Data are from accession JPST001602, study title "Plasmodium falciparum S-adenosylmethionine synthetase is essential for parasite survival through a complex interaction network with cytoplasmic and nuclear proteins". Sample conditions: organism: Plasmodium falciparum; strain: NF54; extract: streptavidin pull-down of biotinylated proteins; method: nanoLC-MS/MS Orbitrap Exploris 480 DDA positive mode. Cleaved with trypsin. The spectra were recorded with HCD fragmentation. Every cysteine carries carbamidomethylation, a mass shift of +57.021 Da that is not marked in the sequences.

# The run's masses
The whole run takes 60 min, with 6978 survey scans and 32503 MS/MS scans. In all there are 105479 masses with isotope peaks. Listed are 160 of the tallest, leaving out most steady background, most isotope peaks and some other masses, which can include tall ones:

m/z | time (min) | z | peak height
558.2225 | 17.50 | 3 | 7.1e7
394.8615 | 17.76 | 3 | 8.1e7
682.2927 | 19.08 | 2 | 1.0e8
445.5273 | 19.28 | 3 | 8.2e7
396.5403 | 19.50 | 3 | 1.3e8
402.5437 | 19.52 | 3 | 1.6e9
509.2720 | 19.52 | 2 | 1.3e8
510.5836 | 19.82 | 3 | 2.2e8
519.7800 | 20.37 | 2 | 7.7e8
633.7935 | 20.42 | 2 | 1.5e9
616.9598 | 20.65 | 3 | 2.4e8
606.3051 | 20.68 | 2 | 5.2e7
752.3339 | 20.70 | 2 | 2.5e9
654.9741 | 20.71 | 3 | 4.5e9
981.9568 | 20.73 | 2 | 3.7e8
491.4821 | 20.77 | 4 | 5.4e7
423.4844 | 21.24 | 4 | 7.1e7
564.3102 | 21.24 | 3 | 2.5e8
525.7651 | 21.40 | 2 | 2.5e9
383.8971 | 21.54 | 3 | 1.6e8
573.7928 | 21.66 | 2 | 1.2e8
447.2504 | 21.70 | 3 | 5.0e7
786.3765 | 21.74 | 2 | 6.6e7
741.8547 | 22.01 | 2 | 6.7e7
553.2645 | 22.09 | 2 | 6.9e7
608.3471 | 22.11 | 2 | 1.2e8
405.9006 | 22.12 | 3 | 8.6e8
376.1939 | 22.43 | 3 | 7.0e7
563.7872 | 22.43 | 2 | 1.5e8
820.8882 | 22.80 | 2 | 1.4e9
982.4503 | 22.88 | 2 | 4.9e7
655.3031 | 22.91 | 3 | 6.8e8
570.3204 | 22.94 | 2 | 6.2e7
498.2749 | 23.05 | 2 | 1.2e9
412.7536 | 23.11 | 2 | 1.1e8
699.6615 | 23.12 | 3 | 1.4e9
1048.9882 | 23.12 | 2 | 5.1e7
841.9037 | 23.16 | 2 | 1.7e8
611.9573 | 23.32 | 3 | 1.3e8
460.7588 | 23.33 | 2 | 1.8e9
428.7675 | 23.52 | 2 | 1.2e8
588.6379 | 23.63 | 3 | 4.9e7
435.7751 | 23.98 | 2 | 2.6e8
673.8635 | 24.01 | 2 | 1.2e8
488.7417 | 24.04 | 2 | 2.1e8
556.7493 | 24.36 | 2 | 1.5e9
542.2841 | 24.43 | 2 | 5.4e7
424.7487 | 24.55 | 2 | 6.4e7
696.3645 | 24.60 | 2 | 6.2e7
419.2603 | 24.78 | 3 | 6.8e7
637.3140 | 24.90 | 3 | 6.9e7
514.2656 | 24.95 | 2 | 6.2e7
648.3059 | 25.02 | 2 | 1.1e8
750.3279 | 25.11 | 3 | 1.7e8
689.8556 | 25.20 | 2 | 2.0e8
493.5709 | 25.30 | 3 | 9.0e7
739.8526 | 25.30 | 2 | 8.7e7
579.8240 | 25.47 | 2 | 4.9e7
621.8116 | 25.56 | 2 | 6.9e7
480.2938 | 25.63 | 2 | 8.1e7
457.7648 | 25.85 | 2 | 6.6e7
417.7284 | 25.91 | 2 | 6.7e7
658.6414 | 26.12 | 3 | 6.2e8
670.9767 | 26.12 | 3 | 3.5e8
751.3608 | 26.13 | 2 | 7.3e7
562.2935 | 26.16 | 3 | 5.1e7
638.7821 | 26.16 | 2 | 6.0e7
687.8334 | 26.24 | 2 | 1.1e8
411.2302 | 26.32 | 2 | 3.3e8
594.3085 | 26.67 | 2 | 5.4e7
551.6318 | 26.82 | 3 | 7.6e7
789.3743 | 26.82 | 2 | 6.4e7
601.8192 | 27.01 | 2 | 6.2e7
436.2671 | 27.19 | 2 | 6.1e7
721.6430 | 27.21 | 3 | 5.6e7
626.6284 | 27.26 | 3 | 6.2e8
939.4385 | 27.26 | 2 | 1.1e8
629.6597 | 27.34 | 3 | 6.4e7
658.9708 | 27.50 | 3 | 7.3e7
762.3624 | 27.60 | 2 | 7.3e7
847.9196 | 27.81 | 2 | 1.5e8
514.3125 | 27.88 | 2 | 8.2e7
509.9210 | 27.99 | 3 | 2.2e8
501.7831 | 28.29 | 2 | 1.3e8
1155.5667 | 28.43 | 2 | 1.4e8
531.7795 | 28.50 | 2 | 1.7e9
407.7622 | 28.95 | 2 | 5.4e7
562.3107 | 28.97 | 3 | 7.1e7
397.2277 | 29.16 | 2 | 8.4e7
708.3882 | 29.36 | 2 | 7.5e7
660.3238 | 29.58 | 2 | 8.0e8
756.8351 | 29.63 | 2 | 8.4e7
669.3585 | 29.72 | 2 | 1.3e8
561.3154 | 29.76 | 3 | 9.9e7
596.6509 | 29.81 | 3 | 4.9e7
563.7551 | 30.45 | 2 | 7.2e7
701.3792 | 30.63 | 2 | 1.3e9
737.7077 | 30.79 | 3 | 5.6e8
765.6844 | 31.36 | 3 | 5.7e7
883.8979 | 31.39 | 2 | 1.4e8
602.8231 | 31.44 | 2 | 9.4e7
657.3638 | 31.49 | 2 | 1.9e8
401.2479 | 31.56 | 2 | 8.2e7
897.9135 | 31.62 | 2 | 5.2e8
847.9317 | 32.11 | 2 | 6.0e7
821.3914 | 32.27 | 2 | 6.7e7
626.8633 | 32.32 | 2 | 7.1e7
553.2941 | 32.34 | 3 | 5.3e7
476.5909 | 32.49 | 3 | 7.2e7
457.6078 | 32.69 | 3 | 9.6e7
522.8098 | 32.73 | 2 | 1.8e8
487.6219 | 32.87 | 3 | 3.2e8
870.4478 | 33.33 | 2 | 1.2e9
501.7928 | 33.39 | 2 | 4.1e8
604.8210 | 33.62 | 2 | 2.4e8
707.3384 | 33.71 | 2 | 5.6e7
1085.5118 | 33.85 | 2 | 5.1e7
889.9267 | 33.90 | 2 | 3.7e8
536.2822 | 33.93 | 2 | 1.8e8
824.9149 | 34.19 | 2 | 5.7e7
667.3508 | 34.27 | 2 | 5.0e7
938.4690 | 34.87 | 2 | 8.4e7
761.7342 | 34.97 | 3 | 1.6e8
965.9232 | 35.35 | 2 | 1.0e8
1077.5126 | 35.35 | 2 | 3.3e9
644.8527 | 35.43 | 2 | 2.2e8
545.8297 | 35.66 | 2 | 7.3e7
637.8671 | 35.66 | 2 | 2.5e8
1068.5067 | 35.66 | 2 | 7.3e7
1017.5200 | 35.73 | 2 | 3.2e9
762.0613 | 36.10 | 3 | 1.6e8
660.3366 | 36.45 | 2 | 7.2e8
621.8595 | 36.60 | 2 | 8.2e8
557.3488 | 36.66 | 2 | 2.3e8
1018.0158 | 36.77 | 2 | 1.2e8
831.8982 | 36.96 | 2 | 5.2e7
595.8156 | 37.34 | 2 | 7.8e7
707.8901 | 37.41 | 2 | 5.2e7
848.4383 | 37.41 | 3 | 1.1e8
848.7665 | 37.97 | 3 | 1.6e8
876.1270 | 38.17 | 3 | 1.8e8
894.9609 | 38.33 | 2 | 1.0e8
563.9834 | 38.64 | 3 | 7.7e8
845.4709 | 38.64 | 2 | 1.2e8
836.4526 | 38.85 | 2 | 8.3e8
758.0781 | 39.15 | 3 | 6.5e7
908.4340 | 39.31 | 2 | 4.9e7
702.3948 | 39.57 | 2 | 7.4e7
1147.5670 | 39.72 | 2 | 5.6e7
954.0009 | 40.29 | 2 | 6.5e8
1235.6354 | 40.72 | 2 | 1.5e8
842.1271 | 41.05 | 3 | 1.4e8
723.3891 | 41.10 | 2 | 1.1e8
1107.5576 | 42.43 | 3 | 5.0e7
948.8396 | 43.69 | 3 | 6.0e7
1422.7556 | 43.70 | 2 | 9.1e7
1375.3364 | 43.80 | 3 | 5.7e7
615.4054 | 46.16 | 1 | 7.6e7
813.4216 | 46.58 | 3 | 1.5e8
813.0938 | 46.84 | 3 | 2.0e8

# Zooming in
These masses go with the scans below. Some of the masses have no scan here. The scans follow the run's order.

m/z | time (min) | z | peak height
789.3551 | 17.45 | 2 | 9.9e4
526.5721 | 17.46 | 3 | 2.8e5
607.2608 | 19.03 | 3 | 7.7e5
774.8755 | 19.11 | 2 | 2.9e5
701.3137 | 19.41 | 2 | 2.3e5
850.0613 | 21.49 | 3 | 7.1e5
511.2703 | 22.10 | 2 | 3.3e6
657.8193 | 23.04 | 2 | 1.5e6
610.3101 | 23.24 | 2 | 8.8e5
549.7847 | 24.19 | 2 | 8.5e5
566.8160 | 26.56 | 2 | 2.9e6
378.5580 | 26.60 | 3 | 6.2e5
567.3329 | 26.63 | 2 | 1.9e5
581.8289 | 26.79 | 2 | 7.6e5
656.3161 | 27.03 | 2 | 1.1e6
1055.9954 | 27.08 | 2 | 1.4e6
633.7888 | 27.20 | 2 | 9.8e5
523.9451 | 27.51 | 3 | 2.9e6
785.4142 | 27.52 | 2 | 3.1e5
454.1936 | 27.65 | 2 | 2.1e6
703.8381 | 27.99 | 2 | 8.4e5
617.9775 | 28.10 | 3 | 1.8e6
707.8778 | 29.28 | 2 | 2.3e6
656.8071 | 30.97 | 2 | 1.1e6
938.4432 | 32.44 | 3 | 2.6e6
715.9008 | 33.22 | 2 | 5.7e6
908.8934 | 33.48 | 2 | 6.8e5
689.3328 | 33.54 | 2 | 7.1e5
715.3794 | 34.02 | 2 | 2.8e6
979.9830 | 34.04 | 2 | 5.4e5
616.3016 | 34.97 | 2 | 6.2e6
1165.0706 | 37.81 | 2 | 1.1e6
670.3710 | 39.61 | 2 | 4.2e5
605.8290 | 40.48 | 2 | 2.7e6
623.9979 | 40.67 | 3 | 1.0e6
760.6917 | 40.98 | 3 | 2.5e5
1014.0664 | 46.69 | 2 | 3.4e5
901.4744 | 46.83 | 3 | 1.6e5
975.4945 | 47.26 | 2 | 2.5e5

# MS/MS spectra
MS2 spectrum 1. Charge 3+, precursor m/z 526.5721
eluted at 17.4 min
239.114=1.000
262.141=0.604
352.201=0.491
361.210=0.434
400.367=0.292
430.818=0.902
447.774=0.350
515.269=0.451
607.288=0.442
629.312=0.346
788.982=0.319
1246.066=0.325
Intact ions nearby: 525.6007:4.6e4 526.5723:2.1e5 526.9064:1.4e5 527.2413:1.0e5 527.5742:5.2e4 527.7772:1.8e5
Likeliest peptide: HTLYNNNNDMVDK - 99%
Fragment ions: 239.11: b2; 262.14: y2; 352.20: b3; 361.21: y3; 515.27: b4; 607.29: y5; 629.31: b5

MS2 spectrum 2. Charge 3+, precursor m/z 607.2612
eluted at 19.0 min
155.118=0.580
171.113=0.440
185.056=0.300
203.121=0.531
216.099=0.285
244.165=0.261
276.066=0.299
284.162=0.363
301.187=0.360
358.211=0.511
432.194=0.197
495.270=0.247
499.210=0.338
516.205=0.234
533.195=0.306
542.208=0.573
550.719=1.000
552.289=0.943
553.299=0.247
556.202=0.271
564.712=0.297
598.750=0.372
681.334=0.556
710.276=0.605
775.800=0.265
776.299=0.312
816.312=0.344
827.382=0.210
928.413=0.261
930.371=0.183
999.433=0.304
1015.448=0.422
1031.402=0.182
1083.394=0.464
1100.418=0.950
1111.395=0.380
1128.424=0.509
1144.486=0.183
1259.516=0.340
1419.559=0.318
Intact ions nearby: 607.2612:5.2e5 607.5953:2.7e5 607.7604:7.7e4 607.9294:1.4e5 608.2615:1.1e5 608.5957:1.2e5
Likeliest peptide: GIVMCDESTNCDYKK - 99%
Fragment ions: 171.11: b2; 553.30: y4; 710.28: y11++; 775.80: y12++; 776.30: y12++ iso1; 816.31: y13-H2O++; 827.38: y6; 928.41: y7; 1015.45: y8; 1144.49: y9; 1259.52: y10; 1419.56: y11

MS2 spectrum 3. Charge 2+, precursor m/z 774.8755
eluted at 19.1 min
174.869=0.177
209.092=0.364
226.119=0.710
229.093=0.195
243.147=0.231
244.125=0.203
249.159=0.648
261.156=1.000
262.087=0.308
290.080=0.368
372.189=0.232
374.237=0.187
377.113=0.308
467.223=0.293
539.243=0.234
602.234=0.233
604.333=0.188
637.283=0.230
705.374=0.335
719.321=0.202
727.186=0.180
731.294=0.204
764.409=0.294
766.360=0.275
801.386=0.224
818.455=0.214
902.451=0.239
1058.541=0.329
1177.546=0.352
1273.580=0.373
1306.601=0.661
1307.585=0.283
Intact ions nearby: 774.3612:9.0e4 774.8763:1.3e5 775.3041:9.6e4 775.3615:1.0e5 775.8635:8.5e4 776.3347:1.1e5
Likeliest peptide: NKEDDEITTEINK - 99%
Fragment ions: 226.12: b2-NH3; 243.15: b2; 244.13: y2-NH3; 261.16: y2; 372.19: b3; 374.24: y3; 602.23: b5; 604.33: y5; 705.37: y6; 731.29: b6; 766.36: precursor-NH3++; 818.46: y7; 1177.55: y10; 1306.60: y11

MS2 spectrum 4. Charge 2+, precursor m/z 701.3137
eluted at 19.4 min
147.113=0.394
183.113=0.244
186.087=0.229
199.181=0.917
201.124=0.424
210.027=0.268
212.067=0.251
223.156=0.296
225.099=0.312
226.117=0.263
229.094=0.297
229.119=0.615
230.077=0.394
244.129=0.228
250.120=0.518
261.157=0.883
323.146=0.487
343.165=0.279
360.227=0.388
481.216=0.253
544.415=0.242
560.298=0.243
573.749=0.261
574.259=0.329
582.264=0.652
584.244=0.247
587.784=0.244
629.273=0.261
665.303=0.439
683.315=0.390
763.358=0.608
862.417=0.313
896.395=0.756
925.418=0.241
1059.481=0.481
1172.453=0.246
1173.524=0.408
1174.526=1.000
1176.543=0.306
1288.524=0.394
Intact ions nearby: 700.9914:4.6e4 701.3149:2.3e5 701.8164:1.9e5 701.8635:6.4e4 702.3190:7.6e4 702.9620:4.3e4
Likeliest peptide: IDNYDEEYVNK - 99%
Fragment ions: 147.11: y1; 201.12: a2; 229.12: b2; 244.13: y2-NH3; 261.16: y2; 343.17: b3; 360.23: y3; 763.36: y6-H2O; 896.40: y7; 1059.48: y8; 1173.52: y9; 1288.52: y10

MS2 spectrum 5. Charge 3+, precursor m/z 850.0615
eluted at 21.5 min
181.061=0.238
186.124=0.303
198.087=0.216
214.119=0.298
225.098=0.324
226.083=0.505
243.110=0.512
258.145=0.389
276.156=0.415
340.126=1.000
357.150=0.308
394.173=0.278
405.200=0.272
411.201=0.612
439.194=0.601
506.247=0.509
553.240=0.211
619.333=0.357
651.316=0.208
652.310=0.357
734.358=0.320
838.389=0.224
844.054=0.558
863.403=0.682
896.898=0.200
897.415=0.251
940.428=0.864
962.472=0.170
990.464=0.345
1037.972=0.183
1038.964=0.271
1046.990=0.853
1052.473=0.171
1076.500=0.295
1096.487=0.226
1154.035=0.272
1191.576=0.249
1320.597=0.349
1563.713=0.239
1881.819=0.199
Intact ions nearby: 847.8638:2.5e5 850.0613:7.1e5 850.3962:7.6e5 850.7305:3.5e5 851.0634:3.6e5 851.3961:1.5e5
Likeliest peptide: QNNVNVSTQDKEDNVEDLTEEK - 99%
Fragment ions: 186.12: NV-CO internal; 214.12: NV internal; 225.10: b2-H2O; 226.08: b2-NH3; 243.11: b2; 258.15: y2-H2O; 276.16: y2; 340.13: b3-NH3; 357.15: b3; 405.20: y3; 439.19: b4-NH3; 506.25: y4; 553.24: b5-NH3; 619.33: y5; 651.32: b6-H2O; 652.31: b6-NH3; 734.36: y6; 844.05: precursor-H2O+++; 863.40: y7; 940.43: y16++; 962.47: y8; 1037.97: y18-H2O++; 1046.99: y18++; 1320.60: y11; 1563.71: y13

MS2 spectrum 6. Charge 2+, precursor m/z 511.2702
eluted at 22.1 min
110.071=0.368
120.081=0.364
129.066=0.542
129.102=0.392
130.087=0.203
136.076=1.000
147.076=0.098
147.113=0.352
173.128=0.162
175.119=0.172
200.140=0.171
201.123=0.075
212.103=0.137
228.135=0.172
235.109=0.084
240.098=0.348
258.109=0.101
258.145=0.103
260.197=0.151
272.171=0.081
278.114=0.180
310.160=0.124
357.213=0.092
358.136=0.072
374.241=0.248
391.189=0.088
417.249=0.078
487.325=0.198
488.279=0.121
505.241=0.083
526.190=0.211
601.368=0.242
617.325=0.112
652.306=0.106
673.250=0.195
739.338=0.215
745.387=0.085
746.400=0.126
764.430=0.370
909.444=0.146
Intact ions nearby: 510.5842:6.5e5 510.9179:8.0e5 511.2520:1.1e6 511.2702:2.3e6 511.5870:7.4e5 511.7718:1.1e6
Likeliest peptide: EQYNINIK - 98%
Fragment ions: 129.10: y1-H2O; 130.09: y1-NH3; 136.08: imm(Y); 147.11: y1; 200.14: NI-CO internal; 228.14: NI internal; 240.10: b2-H2O; 258.11: b2; 260.20: y2; 278.11: YN internal; 357.21: y3-NH3; 374.24: y3; 487.33: y4; 505.24: YNIN internal; 601.37: y5; 764.43: y6

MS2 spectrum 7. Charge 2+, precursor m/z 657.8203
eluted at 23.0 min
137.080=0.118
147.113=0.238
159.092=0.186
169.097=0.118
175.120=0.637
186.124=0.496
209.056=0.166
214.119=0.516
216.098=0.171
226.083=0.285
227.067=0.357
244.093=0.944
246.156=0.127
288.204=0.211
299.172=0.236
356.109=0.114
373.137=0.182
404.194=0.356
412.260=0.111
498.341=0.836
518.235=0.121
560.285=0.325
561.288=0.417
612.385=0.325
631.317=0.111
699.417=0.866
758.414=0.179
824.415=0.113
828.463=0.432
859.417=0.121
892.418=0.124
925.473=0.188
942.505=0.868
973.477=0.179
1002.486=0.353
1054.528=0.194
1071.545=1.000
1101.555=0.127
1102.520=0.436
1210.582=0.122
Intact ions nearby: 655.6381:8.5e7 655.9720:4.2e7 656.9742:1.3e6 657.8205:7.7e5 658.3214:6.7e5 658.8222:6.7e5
Likeliest peptide: DQENESNPLLR - 99%
Fragment ions: 175.12: y1; 216.10: a2; 226.08: b2-H2O; 227.07: b2-NH3; 244.09: b2; 288.20: y2; 356.11: b3-NH3; 373.14: b3; 498.34: y4; 612.39: y5; 699.42: y6; 828.46: y7; 925.47: y8-NH3; 942.51: y8; 1054.53: y9-NH3; 1071.55: y9

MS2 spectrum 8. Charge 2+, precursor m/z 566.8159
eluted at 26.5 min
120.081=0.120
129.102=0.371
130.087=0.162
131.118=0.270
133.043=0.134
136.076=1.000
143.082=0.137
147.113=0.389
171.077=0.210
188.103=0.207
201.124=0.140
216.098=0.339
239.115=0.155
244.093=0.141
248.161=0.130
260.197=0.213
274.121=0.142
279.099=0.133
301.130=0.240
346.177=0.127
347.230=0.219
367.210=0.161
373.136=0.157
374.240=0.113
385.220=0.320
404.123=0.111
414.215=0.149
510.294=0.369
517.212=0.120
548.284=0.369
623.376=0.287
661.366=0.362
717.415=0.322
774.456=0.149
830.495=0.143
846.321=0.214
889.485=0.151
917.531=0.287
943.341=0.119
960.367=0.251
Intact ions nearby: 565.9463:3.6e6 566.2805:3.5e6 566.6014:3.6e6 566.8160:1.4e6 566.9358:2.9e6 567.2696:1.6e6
Likeliest peptide: NTSLTEINLK - 99%
Fragment ions: 129.10: y1-H2O; 130.09: y1-NH3; 147.11: y1; 188.10: a2; 216.10: b2; 260.20: y2; 374.24: y3; 717.42: y6; 830.50: y7; 917.53: y8
Probable co-eluting peptide: LCNEEYDILYHTK (3+), giving 248.16: y2; 274.12: b2; 385.22: y3; 517.21: b4; 548.28: y4; 661.37: y5; 774.46: y6

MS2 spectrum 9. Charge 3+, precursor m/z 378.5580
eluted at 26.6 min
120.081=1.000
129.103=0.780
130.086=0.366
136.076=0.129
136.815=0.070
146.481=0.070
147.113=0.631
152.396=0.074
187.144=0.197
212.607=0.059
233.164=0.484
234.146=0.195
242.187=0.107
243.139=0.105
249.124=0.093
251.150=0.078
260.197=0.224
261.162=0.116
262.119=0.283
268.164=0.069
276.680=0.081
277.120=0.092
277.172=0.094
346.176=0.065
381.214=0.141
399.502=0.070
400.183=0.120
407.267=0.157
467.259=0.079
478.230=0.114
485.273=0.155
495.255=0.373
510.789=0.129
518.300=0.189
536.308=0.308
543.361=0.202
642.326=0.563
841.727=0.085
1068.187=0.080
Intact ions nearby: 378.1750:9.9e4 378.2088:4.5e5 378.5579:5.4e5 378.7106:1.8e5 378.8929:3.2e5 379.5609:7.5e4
Likeliest peptide: LKNEIEFLK - 99%
Fragment ions: 120.08: imm(F); 129.10: y1-H2O; 130.09: y1-NH3; 147.11: y1; 233.16: FL-CO internal; 242.19: b2; 243.14: b4++; 249.12: EF-CO internal; 260.20: y2; 261.16: FL internal; 277.12: EF internal; 407.27: y3; 467.26: b4-H2O; 485.27: b4; 510.79: y8++; 518.30: y4-H2O; 536.31: y4

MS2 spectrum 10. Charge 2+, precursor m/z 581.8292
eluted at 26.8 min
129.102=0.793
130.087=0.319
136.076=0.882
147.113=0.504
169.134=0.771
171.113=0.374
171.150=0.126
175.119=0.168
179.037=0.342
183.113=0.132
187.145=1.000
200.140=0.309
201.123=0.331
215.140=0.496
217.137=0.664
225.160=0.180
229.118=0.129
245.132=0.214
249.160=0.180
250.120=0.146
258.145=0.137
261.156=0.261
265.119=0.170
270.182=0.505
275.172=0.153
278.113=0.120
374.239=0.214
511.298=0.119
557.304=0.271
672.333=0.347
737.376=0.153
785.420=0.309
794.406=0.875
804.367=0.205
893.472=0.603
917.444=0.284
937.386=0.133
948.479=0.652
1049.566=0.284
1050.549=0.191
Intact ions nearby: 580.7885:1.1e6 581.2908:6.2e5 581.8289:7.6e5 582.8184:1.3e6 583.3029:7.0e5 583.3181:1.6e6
Likeliest peptide: IGVVGSEFVQK - 99%
Fragment ions: 129.10: y1-H2O; 130.09: y1-NH3; 147.11: y1; 171.11: b2; 258.15: y2-NH3; 270.18: b3; 275.17: y2; 374.24: y3; 737.38: y6; 794.41: y7; 893.47: y8; 1049.57: y10

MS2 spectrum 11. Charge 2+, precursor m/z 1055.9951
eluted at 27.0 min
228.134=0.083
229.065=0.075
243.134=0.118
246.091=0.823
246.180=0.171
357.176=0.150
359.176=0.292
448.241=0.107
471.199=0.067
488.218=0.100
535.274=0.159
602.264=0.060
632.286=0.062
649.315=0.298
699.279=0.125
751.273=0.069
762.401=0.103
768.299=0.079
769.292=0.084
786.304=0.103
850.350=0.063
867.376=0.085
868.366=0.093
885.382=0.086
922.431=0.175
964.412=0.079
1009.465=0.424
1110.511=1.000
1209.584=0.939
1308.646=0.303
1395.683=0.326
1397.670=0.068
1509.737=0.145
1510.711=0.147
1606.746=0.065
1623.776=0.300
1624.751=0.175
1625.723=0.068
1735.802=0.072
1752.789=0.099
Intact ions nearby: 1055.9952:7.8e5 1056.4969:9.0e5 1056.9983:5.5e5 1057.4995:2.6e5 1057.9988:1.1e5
Likeliest peptide: MNLENNSVVTSCINSSDVK - 99%
Fragment ions: 228.13: NL internal; 229.07: b2-NH3; 243.13: LE internal; 246.09: b2; 246.18: y2; 357.18: NLE internal; 359.18: b3; 448.24: y4; 488.22: b4; 535.27: y5; 602.26: b5; 632.29: y6-NH3; 649.32: y6; 699.28: b6-NH3; 762.40: y7; 786.30: b7-NH3; 885.38: b8-NH3; 922.43: y8; 1009.47: y9; 1110.51: y10; 1209.58: y11; 1308.65: y12; 1395.68: y13; 1509.74: y14; 1606.75: y15-NH3; 1623.78: y15; 1735.80: y16-NH3

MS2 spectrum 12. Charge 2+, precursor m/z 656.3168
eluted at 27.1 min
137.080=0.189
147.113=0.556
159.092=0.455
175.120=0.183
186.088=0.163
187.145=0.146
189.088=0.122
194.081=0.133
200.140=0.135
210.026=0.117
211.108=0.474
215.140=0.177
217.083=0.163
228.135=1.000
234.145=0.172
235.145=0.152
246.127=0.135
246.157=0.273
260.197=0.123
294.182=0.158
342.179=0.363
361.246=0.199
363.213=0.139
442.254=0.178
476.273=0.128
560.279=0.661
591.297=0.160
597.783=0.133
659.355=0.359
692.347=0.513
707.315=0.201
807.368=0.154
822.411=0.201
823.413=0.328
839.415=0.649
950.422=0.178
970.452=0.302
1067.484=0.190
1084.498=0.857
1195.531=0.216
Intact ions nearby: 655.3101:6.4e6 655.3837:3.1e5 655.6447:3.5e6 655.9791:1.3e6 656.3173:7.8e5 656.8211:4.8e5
Likeliest peptide: VQNMFTDDTLK - 99%
Fragment ions: 147.11: y1; 187.15: TL-CO internal; 189.09: TD-CO internal; 200.14: a2; 211.11: b2-NH3; 215.14: TL internal; 217.08: TD internal; 228.14: b2; 260.20: y2; 342.18: b3; 361.25: y3; 476.27: y4; 591.30: y5; 597.78: y10-H2O++; 692.35: y6; 839.42: y7; 970.45: y8; 1084.50: y9; 1195.53: y10-NH3

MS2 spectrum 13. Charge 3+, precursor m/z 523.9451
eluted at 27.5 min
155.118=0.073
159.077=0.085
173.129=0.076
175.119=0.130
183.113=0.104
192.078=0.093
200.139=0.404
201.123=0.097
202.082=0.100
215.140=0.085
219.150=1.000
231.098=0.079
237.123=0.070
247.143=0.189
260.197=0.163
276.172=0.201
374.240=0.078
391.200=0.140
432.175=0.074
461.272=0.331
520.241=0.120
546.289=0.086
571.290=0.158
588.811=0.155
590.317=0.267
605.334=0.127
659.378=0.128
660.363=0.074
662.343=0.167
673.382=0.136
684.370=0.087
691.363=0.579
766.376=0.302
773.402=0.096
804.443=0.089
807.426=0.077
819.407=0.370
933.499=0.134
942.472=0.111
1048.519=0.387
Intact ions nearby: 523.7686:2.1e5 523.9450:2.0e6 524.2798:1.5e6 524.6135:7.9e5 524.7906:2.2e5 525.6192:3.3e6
Likeliest peptide: FVFKDEITESNIK - 99%
Fragment ions: 202.08: SN internal; 215.14: IT internal; 219.15: a2; 231.10: TE internal; 247.14: b2; 260.20: y2; 276.17: FK internal; 374.24: y3; 391.20: FKD internal; 432.18: TESN internal; 461.27: y4; 520.24: FKDE internal; 588.81: y10++; 590.32: y5; 662.34: y11++; 691.36: y6; 766.38: b6; 804.44: y7; 933.50: y8; 1048.52: y9

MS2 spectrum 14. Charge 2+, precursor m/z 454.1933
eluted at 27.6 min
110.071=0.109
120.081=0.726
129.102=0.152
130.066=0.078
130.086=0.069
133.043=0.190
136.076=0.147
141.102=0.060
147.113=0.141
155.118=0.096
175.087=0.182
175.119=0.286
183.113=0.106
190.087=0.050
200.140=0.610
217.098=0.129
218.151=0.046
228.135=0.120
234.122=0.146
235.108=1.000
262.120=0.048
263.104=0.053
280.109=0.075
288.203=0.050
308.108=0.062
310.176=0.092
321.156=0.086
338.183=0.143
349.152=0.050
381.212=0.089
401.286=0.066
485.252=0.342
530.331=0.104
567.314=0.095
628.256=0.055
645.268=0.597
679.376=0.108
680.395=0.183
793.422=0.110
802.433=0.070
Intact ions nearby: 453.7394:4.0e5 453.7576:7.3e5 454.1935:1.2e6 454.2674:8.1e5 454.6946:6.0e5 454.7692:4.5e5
Likeliest peptide: unassigned

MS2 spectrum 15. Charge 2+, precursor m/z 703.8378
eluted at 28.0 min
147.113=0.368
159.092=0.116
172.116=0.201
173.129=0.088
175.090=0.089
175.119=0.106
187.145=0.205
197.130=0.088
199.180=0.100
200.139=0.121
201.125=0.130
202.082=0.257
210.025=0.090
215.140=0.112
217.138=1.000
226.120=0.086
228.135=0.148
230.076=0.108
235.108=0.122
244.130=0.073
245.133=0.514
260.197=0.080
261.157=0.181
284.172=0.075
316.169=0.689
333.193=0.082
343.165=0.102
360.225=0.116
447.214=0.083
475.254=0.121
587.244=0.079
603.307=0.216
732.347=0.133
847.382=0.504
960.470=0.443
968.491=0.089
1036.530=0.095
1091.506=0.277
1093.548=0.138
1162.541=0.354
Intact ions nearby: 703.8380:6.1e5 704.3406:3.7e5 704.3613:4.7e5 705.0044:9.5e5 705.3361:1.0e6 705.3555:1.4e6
Likeliest peptide: MLAMIDEGADVNK - 99%
Fragment ions: 147.11: y1; 217.14: a2; 244.13: y2-NH3; 245.13: b2; 261.16: y2; 316.17: b3; 343.17: GADV internal; 360.23: y3; 447.21: b4; 475.25: y4; 603.31: y6; 732.35: y7; 847.38: y8; 960.47: y9; 1091.51: y10; 1162.54: y11

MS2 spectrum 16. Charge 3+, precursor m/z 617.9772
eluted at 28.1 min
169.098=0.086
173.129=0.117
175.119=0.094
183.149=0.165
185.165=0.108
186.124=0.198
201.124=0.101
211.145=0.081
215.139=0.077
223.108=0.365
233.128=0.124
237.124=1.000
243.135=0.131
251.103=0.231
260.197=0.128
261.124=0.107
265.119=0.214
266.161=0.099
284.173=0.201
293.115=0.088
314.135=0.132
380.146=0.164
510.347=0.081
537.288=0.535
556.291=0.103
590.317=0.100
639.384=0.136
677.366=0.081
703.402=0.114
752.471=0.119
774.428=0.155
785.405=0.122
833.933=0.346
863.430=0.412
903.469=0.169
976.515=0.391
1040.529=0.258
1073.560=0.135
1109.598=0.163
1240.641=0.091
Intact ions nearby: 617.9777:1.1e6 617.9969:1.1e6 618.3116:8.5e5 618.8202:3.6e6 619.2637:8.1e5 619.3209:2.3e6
Likeliest peptide: TYSYEVNDQIELIHK - 90%
Fragment ions: 237.12: a2; 265.12: b2; 266.16: y2-H2O; 284.17: y2; 380.15: SYE internal; 510.35: y4; 639.38: y5; 752.47: y6; 785.41: y13-H2O++; 1109.60: y9
Probable co-eluting peptide: GKPTDLSIHETAWGLAR (3+), giving 175.12: y1; 186.12: b2; 774.43: y7; 903.47: y8; 1040.53: y9; 1240.64: y11

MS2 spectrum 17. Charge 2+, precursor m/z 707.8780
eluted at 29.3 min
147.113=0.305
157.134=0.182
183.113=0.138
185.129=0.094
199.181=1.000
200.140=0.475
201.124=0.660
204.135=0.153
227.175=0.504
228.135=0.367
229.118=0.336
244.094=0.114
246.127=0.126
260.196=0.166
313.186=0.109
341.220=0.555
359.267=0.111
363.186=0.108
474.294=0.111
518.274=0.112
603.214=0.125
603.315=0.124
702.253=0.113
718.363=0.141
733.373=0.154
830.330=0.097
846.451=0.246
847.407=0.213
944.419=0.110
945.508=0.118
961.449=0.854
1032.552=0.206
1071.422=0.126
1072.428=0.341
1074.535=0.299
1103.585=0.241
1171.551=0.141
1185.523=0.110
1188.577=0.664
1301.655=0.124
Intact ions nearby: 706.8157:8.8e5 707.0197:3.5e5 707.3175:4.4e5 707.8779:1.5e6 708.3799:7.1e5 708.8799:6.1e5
Likeliest peptide: ILNINEDEDVIK - 99%
Fragment ions: 147.11: y1; 199.18: a2; 200.14: LN-CO internal; 227.18: b2; 228.14: LN internal; 244.09: NE internal; 260.20: y2; 341.22: b3; 359.27: y3; 474.29: y4; 718.36: y6; 847.41: y7; 944.42: y8-NH3; 961.45: y8; 1074.54: y9; 1171.55: y10-NH3; 1188.58: y10; 1301.66: y11
Probable co-eluting peptide: ALQASVLNTWQGK (2+), giving 185.13: b2; 204.14: y2; 313.19: b3; 518.27: y4; 846.45: y7; 1032.55: y9; 1103.59: y10

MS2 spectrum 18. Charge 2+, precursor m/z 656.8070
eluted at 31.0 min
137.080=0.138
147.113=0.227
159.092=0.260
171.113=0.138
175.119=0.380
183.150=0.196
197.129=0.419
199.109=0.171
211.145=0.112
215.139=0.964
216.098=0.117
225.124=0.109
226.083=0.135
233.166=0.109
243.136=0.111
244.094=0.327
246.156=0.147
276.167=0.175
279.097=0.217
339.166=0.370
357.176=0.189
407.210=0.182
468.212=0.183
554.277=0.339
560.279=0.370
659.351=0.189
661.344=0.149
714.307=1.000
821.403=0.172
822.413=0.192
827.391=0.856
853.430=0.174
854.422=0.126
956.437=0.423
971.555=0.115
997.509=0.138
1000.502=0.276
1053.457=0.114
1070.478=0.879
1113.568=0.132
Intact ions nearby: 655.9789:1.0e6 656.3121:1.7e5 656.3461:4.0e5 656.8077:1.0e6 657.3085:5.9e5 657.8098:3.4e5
Likeliest peptide: EINELCFMTR - 99%
Fragment ions: 175.12: y1; 215.14: a2; 216.10: NE-CO internal; 225.12: b2-H2O; 226.08: NE-H2O internal; 243.14: b2; 244.09: NE internal; 276.17: y2; 339.17: b3-H2O; 357.18: b3; 407.21: y3; 468.21: b4-H2O; 554.28: y4; 714.31: y5; 827.39: y6; 956.44: y7; 1053.46: y8-NH3; 1070.48: y8

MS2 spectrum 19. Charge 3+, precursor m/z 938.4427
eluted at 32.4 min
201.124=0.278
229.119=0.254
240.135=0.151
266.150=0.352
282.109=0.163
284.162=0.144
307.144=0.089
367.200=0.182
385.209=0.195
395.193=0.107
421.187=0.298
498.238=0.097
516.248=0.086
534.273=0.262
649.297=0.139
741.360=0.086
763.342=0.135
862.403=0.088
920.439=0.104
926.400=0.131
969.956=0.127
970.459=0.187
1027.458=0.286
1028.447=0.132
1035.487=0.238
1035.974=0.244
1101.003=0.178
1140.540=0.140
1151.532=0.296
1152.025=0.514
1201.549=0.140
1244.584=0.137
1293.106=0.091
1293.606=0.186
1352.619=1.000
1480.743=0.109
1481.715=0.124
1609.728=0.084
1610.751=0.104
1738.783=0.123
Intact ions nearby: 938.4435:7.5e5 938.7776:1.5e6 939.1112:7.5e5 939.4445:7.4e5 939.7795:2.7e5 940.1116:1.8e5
Likeliest peptide: IDPSVTMMTVEEKPDITYNDIGGCK - 99%
Fragment ions: 201.12: a2; 229.12: b2; 266.15: PSV-H2O internal; 284.16: PSV internal; 307.14: y2; 385.21: PSVT internal; 395.19: b4-H2O; 421.19: y4; 516.25: PSVTM internal; 534.27: y5; 649.30: y6; 763.34: y7; 862.40: y23+++; 926.40: y8; 969.96: y17++; 970.46: y17++ iso1; 1027.46: y9; 1035.49: y18++; 1101.00: y19++; 1140.54: y10; 1151.53: y20++; 1152.03: y20++ iso1; 1244.58: y22++; 1293.11: y23++; 1293.61: y23++ iso1; 1352.62: y12; 1738.78: y15

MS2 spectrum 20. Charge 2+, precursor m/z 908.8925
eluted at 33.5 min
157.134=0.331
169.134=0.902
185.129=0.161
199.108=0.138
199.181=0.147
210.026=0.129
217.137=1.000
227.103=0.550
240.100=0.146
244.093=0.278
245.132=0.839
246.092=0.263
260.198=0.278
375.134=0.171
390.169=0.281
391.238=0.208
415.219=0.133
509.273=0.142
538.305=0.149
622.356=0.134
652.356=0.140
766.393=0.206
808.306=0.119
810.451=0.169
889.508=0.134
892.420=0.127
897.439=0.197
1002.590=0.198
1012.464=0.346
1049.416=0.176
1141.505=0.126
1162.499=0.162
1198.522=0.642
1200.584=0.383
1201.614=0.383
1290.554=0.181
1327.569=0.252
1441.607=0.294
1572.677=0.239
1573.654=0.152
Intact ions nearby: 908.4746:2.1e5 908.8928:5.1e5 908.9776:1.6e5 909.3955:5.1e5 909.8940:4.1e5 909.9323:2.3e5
Likeliest peptide: LMMNEGEDMNNFMIK - 99%
Fragment ions: 217.14: a2; 244.09: NE internal; 245.13: b2; 246.09: MN internal; 260.20: y2; 375.13: MNE internal; 391.24: y3; 538.31: y4; 652.36: y5; 766.39: y6; 897.44: y7; 1012.46: y8; 1141.51: y9; 1198.52: y10; 1327.57: y11; 1441.61: y12; 1572.68: y13

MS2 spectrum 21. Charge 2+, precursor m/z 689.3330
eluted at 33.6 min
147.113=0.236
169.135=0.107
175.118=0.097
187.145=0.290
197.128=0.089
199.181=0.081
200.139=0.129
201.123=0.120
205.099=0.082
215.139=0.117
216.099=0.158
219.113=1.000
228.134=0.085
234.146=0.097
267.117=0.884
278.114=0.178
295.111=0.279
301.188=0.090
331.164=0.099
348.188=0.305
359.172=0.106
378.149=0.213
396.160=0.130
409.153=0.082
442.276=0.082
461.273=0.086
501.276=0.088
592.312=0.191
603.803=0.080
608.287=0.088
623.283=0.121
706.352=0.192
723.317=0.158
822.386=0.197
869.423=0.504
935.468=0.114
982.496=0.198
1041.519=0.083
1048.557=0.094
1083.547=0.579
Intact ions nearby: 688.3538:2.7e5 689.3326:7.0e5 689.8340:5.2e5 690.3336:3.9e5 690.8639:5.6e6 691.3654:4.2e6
Likeliest peptide: YMTLYNMINSK - 99%
Fragment ions: 147.11: y1; 187.15: TL-CO internal; 197.13: TL-H2O internal; 200.14: IN-CO internal; 215.14: TL internal; 228.13: IN internal; 234.15: y2; 267.12: a2; 278.11: YN internal; 295.11: b2; 331.16: y3-NH3; 348.19: y3; 359.17: NMI internal; 378.15: b3-H2O; 396.16: b3; 409.15: YNM internal; 461.27: y4; 592.31: y5; 706.35: y6; 869.42: y7; 982.50: y8; 1083.55: y9

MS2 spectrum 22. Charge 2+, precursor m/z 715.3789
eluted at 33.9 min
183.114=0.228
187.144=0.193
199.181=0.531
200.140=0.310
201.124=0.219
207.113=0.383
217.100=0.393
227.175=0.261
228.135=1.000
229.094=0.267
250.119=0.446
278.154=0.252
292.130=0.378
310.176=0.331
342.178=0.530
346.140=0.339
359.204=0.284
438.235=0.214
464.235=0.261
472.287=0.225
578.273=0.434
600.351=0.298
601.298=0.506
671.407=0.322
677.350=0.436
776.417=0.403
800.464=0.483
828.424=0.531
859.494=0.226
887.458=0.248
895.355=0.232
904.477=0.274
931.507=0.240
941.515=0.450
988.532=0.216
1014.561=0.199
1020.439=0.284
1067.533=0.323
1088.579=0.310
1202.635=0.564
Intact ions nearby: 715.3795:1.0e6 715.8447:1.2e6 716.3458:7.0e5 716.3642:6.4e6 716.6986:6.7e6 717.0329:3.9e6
Likeliest peptide: INNFLNIYQYK - 99%
Fragment ions: 200.14: a2; 228.14: b2; 310.18: y2; 342.18: b3; 438.24: y3; 601.30: y4; 828.42: y6; 941.52: y7; 1088.58: y8
Probable co-eluting peptide: FSEYQVVNWMK (2+), giving 278.15: y2; 464.24: y3; 578.27: y4; 677.35: y5; 776.42: y6; 904.48: y7; 1067.53: y8

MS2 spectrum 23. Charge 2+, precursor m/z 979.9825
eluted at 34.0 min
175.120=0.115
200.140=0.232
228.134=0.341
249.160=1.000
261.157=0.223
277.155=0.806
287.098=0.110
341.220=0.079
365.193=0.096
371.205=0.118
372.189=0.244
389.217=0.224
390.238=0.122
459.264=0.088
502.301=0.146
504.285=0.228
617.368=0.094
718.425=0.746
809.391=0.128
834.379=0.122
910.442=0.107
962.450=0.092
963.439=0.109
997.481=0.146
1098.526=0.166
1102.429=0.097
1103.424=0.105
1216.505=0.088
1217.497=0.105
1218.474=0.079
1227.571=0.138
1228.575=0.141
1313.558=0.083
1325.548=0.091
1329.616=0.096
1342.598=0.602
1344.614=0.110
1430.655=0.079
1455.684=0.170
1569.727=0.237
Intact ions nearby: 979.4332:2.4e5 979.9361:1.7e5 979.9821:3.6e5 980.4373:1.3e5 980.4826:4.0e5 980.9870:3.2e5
Likeliest peptide: YIINIDETSTCFIQNK - 99%
Fragment ions: 200.14: IN-CO internal; 228.13: IN internal; 249.16: a2; 261.16: y2; 277.16: b2; 341.22: IIN internal; 371.21: y3-H2O; 372.19: y3-NH3; 389.22: y3; 390.24: b3; 502.30: y4; 504.29: b4; 617.37: b5; 809.39: y6; 910.44: y7; 997.48: y8; 1098.53: y9; 1227.57: y10; 1228.58: y10 iso1; 1342.60: y11; 1455.68: y12; 1569.73: y13

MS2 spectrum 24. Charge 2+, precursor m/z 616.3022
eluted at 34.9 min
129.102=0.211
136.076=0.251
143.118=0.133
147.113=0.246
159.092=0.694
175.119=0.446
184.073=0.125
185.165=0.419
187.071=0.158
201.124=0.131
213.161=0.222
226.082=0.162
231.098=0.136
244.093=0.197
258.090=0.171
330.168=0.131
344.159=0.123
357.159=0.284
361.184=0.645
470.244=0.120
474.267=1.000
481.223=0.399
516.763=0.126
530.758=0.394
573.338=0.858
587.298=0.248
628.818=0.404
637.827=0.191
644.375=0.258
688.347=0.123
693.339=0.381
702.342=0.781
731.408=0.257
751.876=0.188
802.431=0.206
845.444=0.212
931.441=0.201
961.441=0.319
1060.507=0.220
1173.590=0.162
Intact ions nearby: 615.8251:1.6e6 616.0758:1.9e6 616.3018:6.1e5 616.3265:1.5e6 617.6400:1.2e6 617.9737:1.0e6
Likeliest peptide: ENWWPCVIK - 90%
Fragment ions: 129.10: y1-H2O; 147.11: y1; 159.09: imm(W); 226.08: b2-H2O; 244.09: b2; 802.43: y6
Probable co-eluting peptide: VLETHEDHVITEVLNSAVIGER (4+), giving 175.12: y1; 213.16: b2; 361.18: y3; 474.27: y4; 573.34: y5; 644.38: y6; 731.41: y7; 845.44: y8; 961.44: b8; 1060.51: b9; 1173.59: b10

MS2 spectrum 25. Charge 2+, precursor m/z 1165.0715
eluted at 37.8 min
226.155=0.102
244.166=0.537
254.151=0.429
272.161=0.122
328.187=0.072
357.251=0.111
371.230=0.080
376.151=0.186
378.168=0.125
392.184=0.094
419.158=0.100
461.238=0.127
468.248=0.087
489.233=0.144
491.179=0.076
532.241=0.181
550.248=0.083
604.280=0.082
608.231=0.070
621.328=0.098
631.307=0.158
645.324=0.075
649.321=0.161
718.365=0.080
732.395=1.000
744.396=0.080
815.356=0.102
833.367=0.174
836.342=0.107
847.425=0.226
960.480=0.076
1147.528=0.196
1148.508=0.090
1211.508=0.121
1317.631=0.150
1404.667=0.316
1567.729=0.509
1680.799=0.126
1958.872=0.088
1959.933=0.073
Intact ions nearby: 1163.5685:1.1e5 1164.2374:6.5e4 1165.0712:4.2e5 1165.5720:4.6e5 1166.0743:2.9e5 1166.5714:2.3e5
Likeliest peptide: GTIVDYIYSNNEIDPYDIPK - 99%
Fragment ions: 226.16: y2-H2O; 244.17: y2; 254.15: b3-H2O; 272.16: b3; 328.19: IVD internal; 357.25: y3; 371.23: b4; 376.15: DPY internal; 378.17: VDY internal; 392.18: DYI internal; 468.25: b5-H2O; 489.23: IDPY internal; 491.18: DPYD internal; 621.33: a6; 631.31: b6-H2O; 649.32: b6; 732.40: y6; 744.40: b7-H2O; 847.43: y7; 1317.63: y11; 1404.67: y12; 1567.73: y13; 1680.80: y14

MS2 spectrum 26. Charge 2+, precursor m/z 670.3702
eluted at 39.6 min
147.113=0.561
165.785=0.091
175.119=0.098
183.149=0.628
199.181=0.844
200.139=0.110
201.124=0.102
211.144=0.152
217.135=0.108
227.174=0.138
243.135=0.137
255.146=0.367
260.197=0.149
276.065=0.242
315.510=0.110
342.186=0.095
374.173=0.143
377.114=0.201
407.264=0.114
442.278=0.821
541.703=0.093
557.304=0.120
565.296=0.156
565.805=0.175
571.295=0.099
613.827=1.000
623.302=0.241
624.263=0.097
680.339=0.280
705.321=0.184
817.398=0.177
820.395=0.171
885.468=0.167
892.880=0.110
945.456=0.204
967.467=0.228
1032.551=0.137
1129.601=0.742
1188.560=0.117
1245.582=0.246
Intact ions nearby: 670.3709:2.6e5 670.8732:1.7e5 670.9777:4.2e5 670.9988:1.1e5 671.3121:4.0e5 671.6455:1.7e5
Likeliest peptide: IPPFEYSVFLK - 99%
Fragment ions: 147.11: y1; 183.15: a2; 211.14: b2; 260.20: y2; 374.17: PFE internal; 407.26: y3; 565.30: y9++; 613.83: y10++; 624.26: PFEYS internal; 885.47: y7; 1032.55: y8; 1129.60: y9
Probable co-eluting peptide: IICDTYGGWGAHGGGAFSGK (3+), giving 227.17: b2; 680.34: y8; 817.40: y9; 945.46: y11; 1188.56: y13; 1245.58: y14

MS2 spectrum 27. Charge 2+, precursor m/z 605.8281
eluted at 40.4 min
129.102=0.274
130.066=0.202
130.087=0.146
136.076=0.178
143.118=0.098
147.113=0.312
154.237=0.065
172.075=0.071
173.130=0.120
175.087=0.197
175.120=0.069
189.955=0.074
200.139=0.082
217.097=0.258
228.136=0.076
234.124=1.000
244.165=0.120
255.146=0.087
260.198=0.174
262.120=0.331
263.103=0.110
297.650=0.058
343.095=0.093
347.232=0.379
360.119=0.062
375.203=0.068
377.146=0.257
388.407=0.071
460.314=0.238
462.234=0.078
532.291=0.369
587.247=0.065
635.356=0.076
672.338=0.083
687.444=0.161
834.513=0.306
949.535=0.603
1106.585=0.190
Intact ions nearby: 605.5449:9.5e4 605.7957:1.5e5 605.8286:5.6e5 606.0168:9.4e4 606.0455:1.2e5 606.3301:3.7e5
Likeliest peptide: NFDFNILSLK - 99%
Fragment ions: 129.10: y1-H2O; 130.09: y1-NH3; 147.11: y1; 200.14: NI-CO internal; 228.14: NI internal; 234.12: a2; 260.20: y2; 262.12: b2; 263.10: FD internal; 347.23: y3; 360.12: b3-NH3; 375.20: FNI internal; 377.15: b3; 460.31: y4; 687.44: y6; 834.51: y7; 949.54: y8

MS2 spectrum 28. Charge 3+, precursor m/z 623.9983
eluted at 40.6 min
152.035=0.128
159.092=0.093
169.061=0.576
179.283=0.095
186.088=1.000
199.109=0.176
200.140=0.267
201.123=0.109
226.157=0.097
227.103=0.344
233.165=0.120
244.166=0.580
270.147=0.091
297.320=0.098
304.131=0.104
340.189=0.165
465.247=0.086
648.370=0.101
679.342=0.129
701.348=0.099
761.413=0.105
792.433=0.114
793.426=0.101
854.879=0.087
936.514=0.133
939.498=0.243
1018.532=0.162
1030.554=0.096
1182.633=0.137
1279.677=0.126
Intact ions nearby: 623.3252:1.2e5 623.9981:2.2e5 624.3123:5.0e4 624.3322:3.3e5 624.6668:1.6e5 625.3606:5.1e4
Likeliest peptide: GQYPELFVDDVLHIPK - 90%
Fragment ions: 169.06: b2-NH3; 186.09: b2; 199.11: PE-CO internal; 227.10: PE internal; 244.17: y2; 340.19: PEL internal; 465.25: DVLH internal; 648.37: y11++; 701.35: PELFVD internal; 761.41: y13++; 936.51: y8; 1182.63: y10

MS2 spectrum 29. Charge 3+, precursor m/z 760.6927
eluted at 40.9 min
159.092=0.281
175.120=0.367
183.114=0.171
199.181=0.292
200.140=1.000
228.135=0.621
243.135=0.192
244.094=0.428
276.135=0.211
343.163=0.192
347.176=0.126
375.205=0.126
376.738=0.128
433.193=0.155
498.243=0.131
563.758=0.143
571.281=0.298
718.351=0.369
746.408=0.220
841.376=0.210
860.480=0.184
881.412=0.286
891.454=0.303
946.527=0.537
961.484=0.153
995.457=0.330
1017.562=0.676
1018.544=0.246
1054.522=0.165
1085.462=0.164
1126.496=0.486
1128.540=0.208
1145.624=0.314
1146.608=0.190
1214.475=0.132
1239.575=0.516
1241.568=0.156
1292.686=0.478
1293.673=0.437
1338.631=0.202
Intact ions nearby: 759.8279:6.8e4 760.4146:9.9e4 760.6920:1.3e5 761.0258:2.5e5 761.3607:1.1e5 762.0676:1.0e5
Likeliest peptide: INENDINEVLMNYFCVHR - 99%
Fragment ions: 175.12: y1; 200.14: a2; 228.14: b2; 343.16: NDI internal; 563.76: y8++; 571.28: y4; 718.35: y5; 881.41: y6; 995.46: y7; 1126.50: y8; 1239.58: y9

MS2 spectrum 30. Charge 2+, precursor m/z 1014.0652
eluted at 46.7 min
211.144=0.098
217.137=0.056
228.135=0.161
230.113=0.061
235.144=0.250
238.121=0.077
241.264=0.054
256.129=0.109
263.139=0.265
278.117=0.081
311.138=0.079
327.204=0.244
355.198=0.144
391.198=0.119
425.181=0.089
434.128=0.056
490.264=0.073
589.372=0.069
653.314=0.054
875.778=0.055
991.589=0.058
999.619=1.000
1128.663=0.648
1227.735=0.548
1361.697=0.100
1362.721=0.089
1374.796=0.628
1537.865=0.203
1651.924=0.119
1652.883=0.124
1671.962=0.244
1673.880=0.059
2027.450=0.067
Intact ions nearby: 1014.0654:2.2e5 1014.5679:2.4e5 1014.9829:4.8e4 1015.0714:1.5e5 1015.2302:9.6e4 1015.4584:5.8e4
Likeliest peptide: YVLNYFVEPSLITIVTR - 99%
Fragment ions: 228.14: LN internal; 235.14: a2; 263.14: b2; 311.14: YF internal; 327.20: VLN internal; 391.20: LNY internal; 425.18: NYF internal; 490.26: b4; 589.37: y5; 999.62: y9; 1128.66: y10; 1227.74: y11; 1374.80: y12; 1537.87: y13; 1651.92: y14; 1652.88: b14

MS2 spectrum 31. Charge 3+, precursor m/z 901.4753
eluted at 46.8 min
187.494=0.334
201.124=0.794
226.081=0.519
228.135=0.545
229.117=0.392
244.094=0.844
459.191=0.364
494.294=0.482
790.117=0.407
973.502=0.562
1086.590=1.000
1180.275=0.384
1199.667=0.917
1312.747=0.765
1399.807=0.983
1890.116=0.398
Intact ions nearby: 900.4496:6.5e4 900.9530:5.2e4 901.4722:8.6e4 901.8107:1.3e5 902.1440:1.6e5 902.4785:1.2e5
Likeliest peptide: ENLNNLDIYDVSIIINDHISFLK - 90%
Fragment ions: 226.08: b2-H2O; 229.12: LD internal; 244.09: b2; 494.29: y4; 973.50: y8; 1086.59: y9; 1199.67: y10; 1312.75: y11; 1399.81: y12

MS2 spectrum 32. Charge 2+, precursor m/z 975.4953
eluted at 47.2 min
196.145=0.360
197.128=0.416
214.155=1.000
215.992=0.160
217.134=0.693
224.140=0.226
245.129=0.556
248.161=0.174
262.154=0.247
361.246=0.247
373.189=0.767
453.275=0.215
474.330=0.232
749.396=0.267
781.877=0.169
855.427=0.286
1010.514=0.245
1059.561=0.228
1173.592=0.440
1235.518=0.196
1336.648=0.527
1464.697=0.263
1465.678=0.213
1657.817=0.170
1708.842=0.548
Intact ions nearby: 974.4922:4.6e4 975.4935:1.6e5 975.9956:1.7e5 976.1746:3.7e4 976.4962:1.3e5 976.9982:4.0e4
Likeliest peptide: QLPFQYYEFMEILTK - 99%
Fragment ions: 214.16: a2; 217.13: PF-CO internal; 224.14: b2-H2O; 245.13: PF internal; 248.16: y2; 361.25: y3; 373.19: PFQ internal; 474.33: y4; 1010.51: y8; 1173.59: y9; 1336.65: y10; 1464.70: y11; 1708.84: y13

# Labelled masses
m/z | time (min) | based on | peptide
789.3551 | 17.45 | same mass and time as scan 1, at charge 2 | HTLYNNNNDMVDK
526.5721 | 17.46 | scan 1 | HTLYNNNNDMVDK
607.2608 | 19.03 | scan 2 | GIVMCDESTNCDYKK
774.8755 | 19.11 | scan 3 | NKEDDEITTEINK
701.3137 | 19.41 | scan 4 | IDNYDEEYVNK
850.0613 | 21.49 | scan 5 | QNNVNVSTQDKEDNVEDLTEEK
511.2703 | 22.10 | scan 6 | EQYNINIK
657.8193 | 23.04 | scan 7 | DQENESNPLLR
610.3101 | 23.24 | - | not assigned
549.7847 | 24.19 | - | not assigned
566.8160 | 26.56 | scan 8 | NTSLTEINLK
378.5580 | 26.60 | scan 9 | LKNEIEFLK
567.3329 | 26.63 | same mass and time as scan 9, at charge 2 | LKNEIEFLK
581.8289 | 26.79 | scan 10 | IGVVGSEFVQK
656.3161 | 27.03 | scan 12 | VQNMFTDDTLK
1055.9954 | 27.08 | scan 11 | MNLENNSVVTSCINSSDVK
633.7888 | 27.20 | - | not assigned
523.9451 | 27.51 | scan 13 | FVFKDEITESNIK
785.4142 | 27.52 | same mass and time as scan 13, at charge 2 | FVFKDEITESNIK
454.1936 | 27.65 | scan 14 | not assigned
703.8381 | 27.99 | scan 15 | MLAMIDEGADVNK
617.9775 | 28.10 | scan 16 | TYSYEVNDQIELIHK
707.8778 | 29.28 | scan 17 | ILNINEDEDVIK
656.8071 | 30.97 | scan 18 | EINELCFMTR
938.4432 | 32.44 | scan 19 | IDPSVTMMTVEEKPDITYNDIGGCK
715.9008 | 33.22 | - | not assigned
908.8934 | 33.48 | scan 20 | LMMNEGEDMNNFMIK
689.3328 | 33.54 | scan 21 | YMTLYNMINSK
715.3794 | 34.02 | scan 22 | INNFLNIYQYK
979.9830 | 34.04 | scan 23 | YIINIDETSTCFIQNK
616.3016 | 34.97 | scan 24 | ENWWPCVIK
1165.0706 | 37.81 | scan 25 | GTIVDYIYSNNEIDPYDIPK
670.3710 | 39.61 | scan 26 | IPPFEYSVFLK
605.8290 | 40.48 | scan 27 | NFDFNILSLK
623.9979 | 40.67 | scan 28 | GQYPELFVDDVLHIPK
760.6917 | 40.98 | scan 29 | INENDINEVLMNYFCVHR
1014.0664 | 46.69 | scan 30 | YVLNYFVEPSLITIVTR
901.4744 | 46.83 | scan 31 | ENLNNLDIYDVSIIINDHISFLK
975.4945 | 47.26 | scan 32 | QLPFQYYEFMEILTK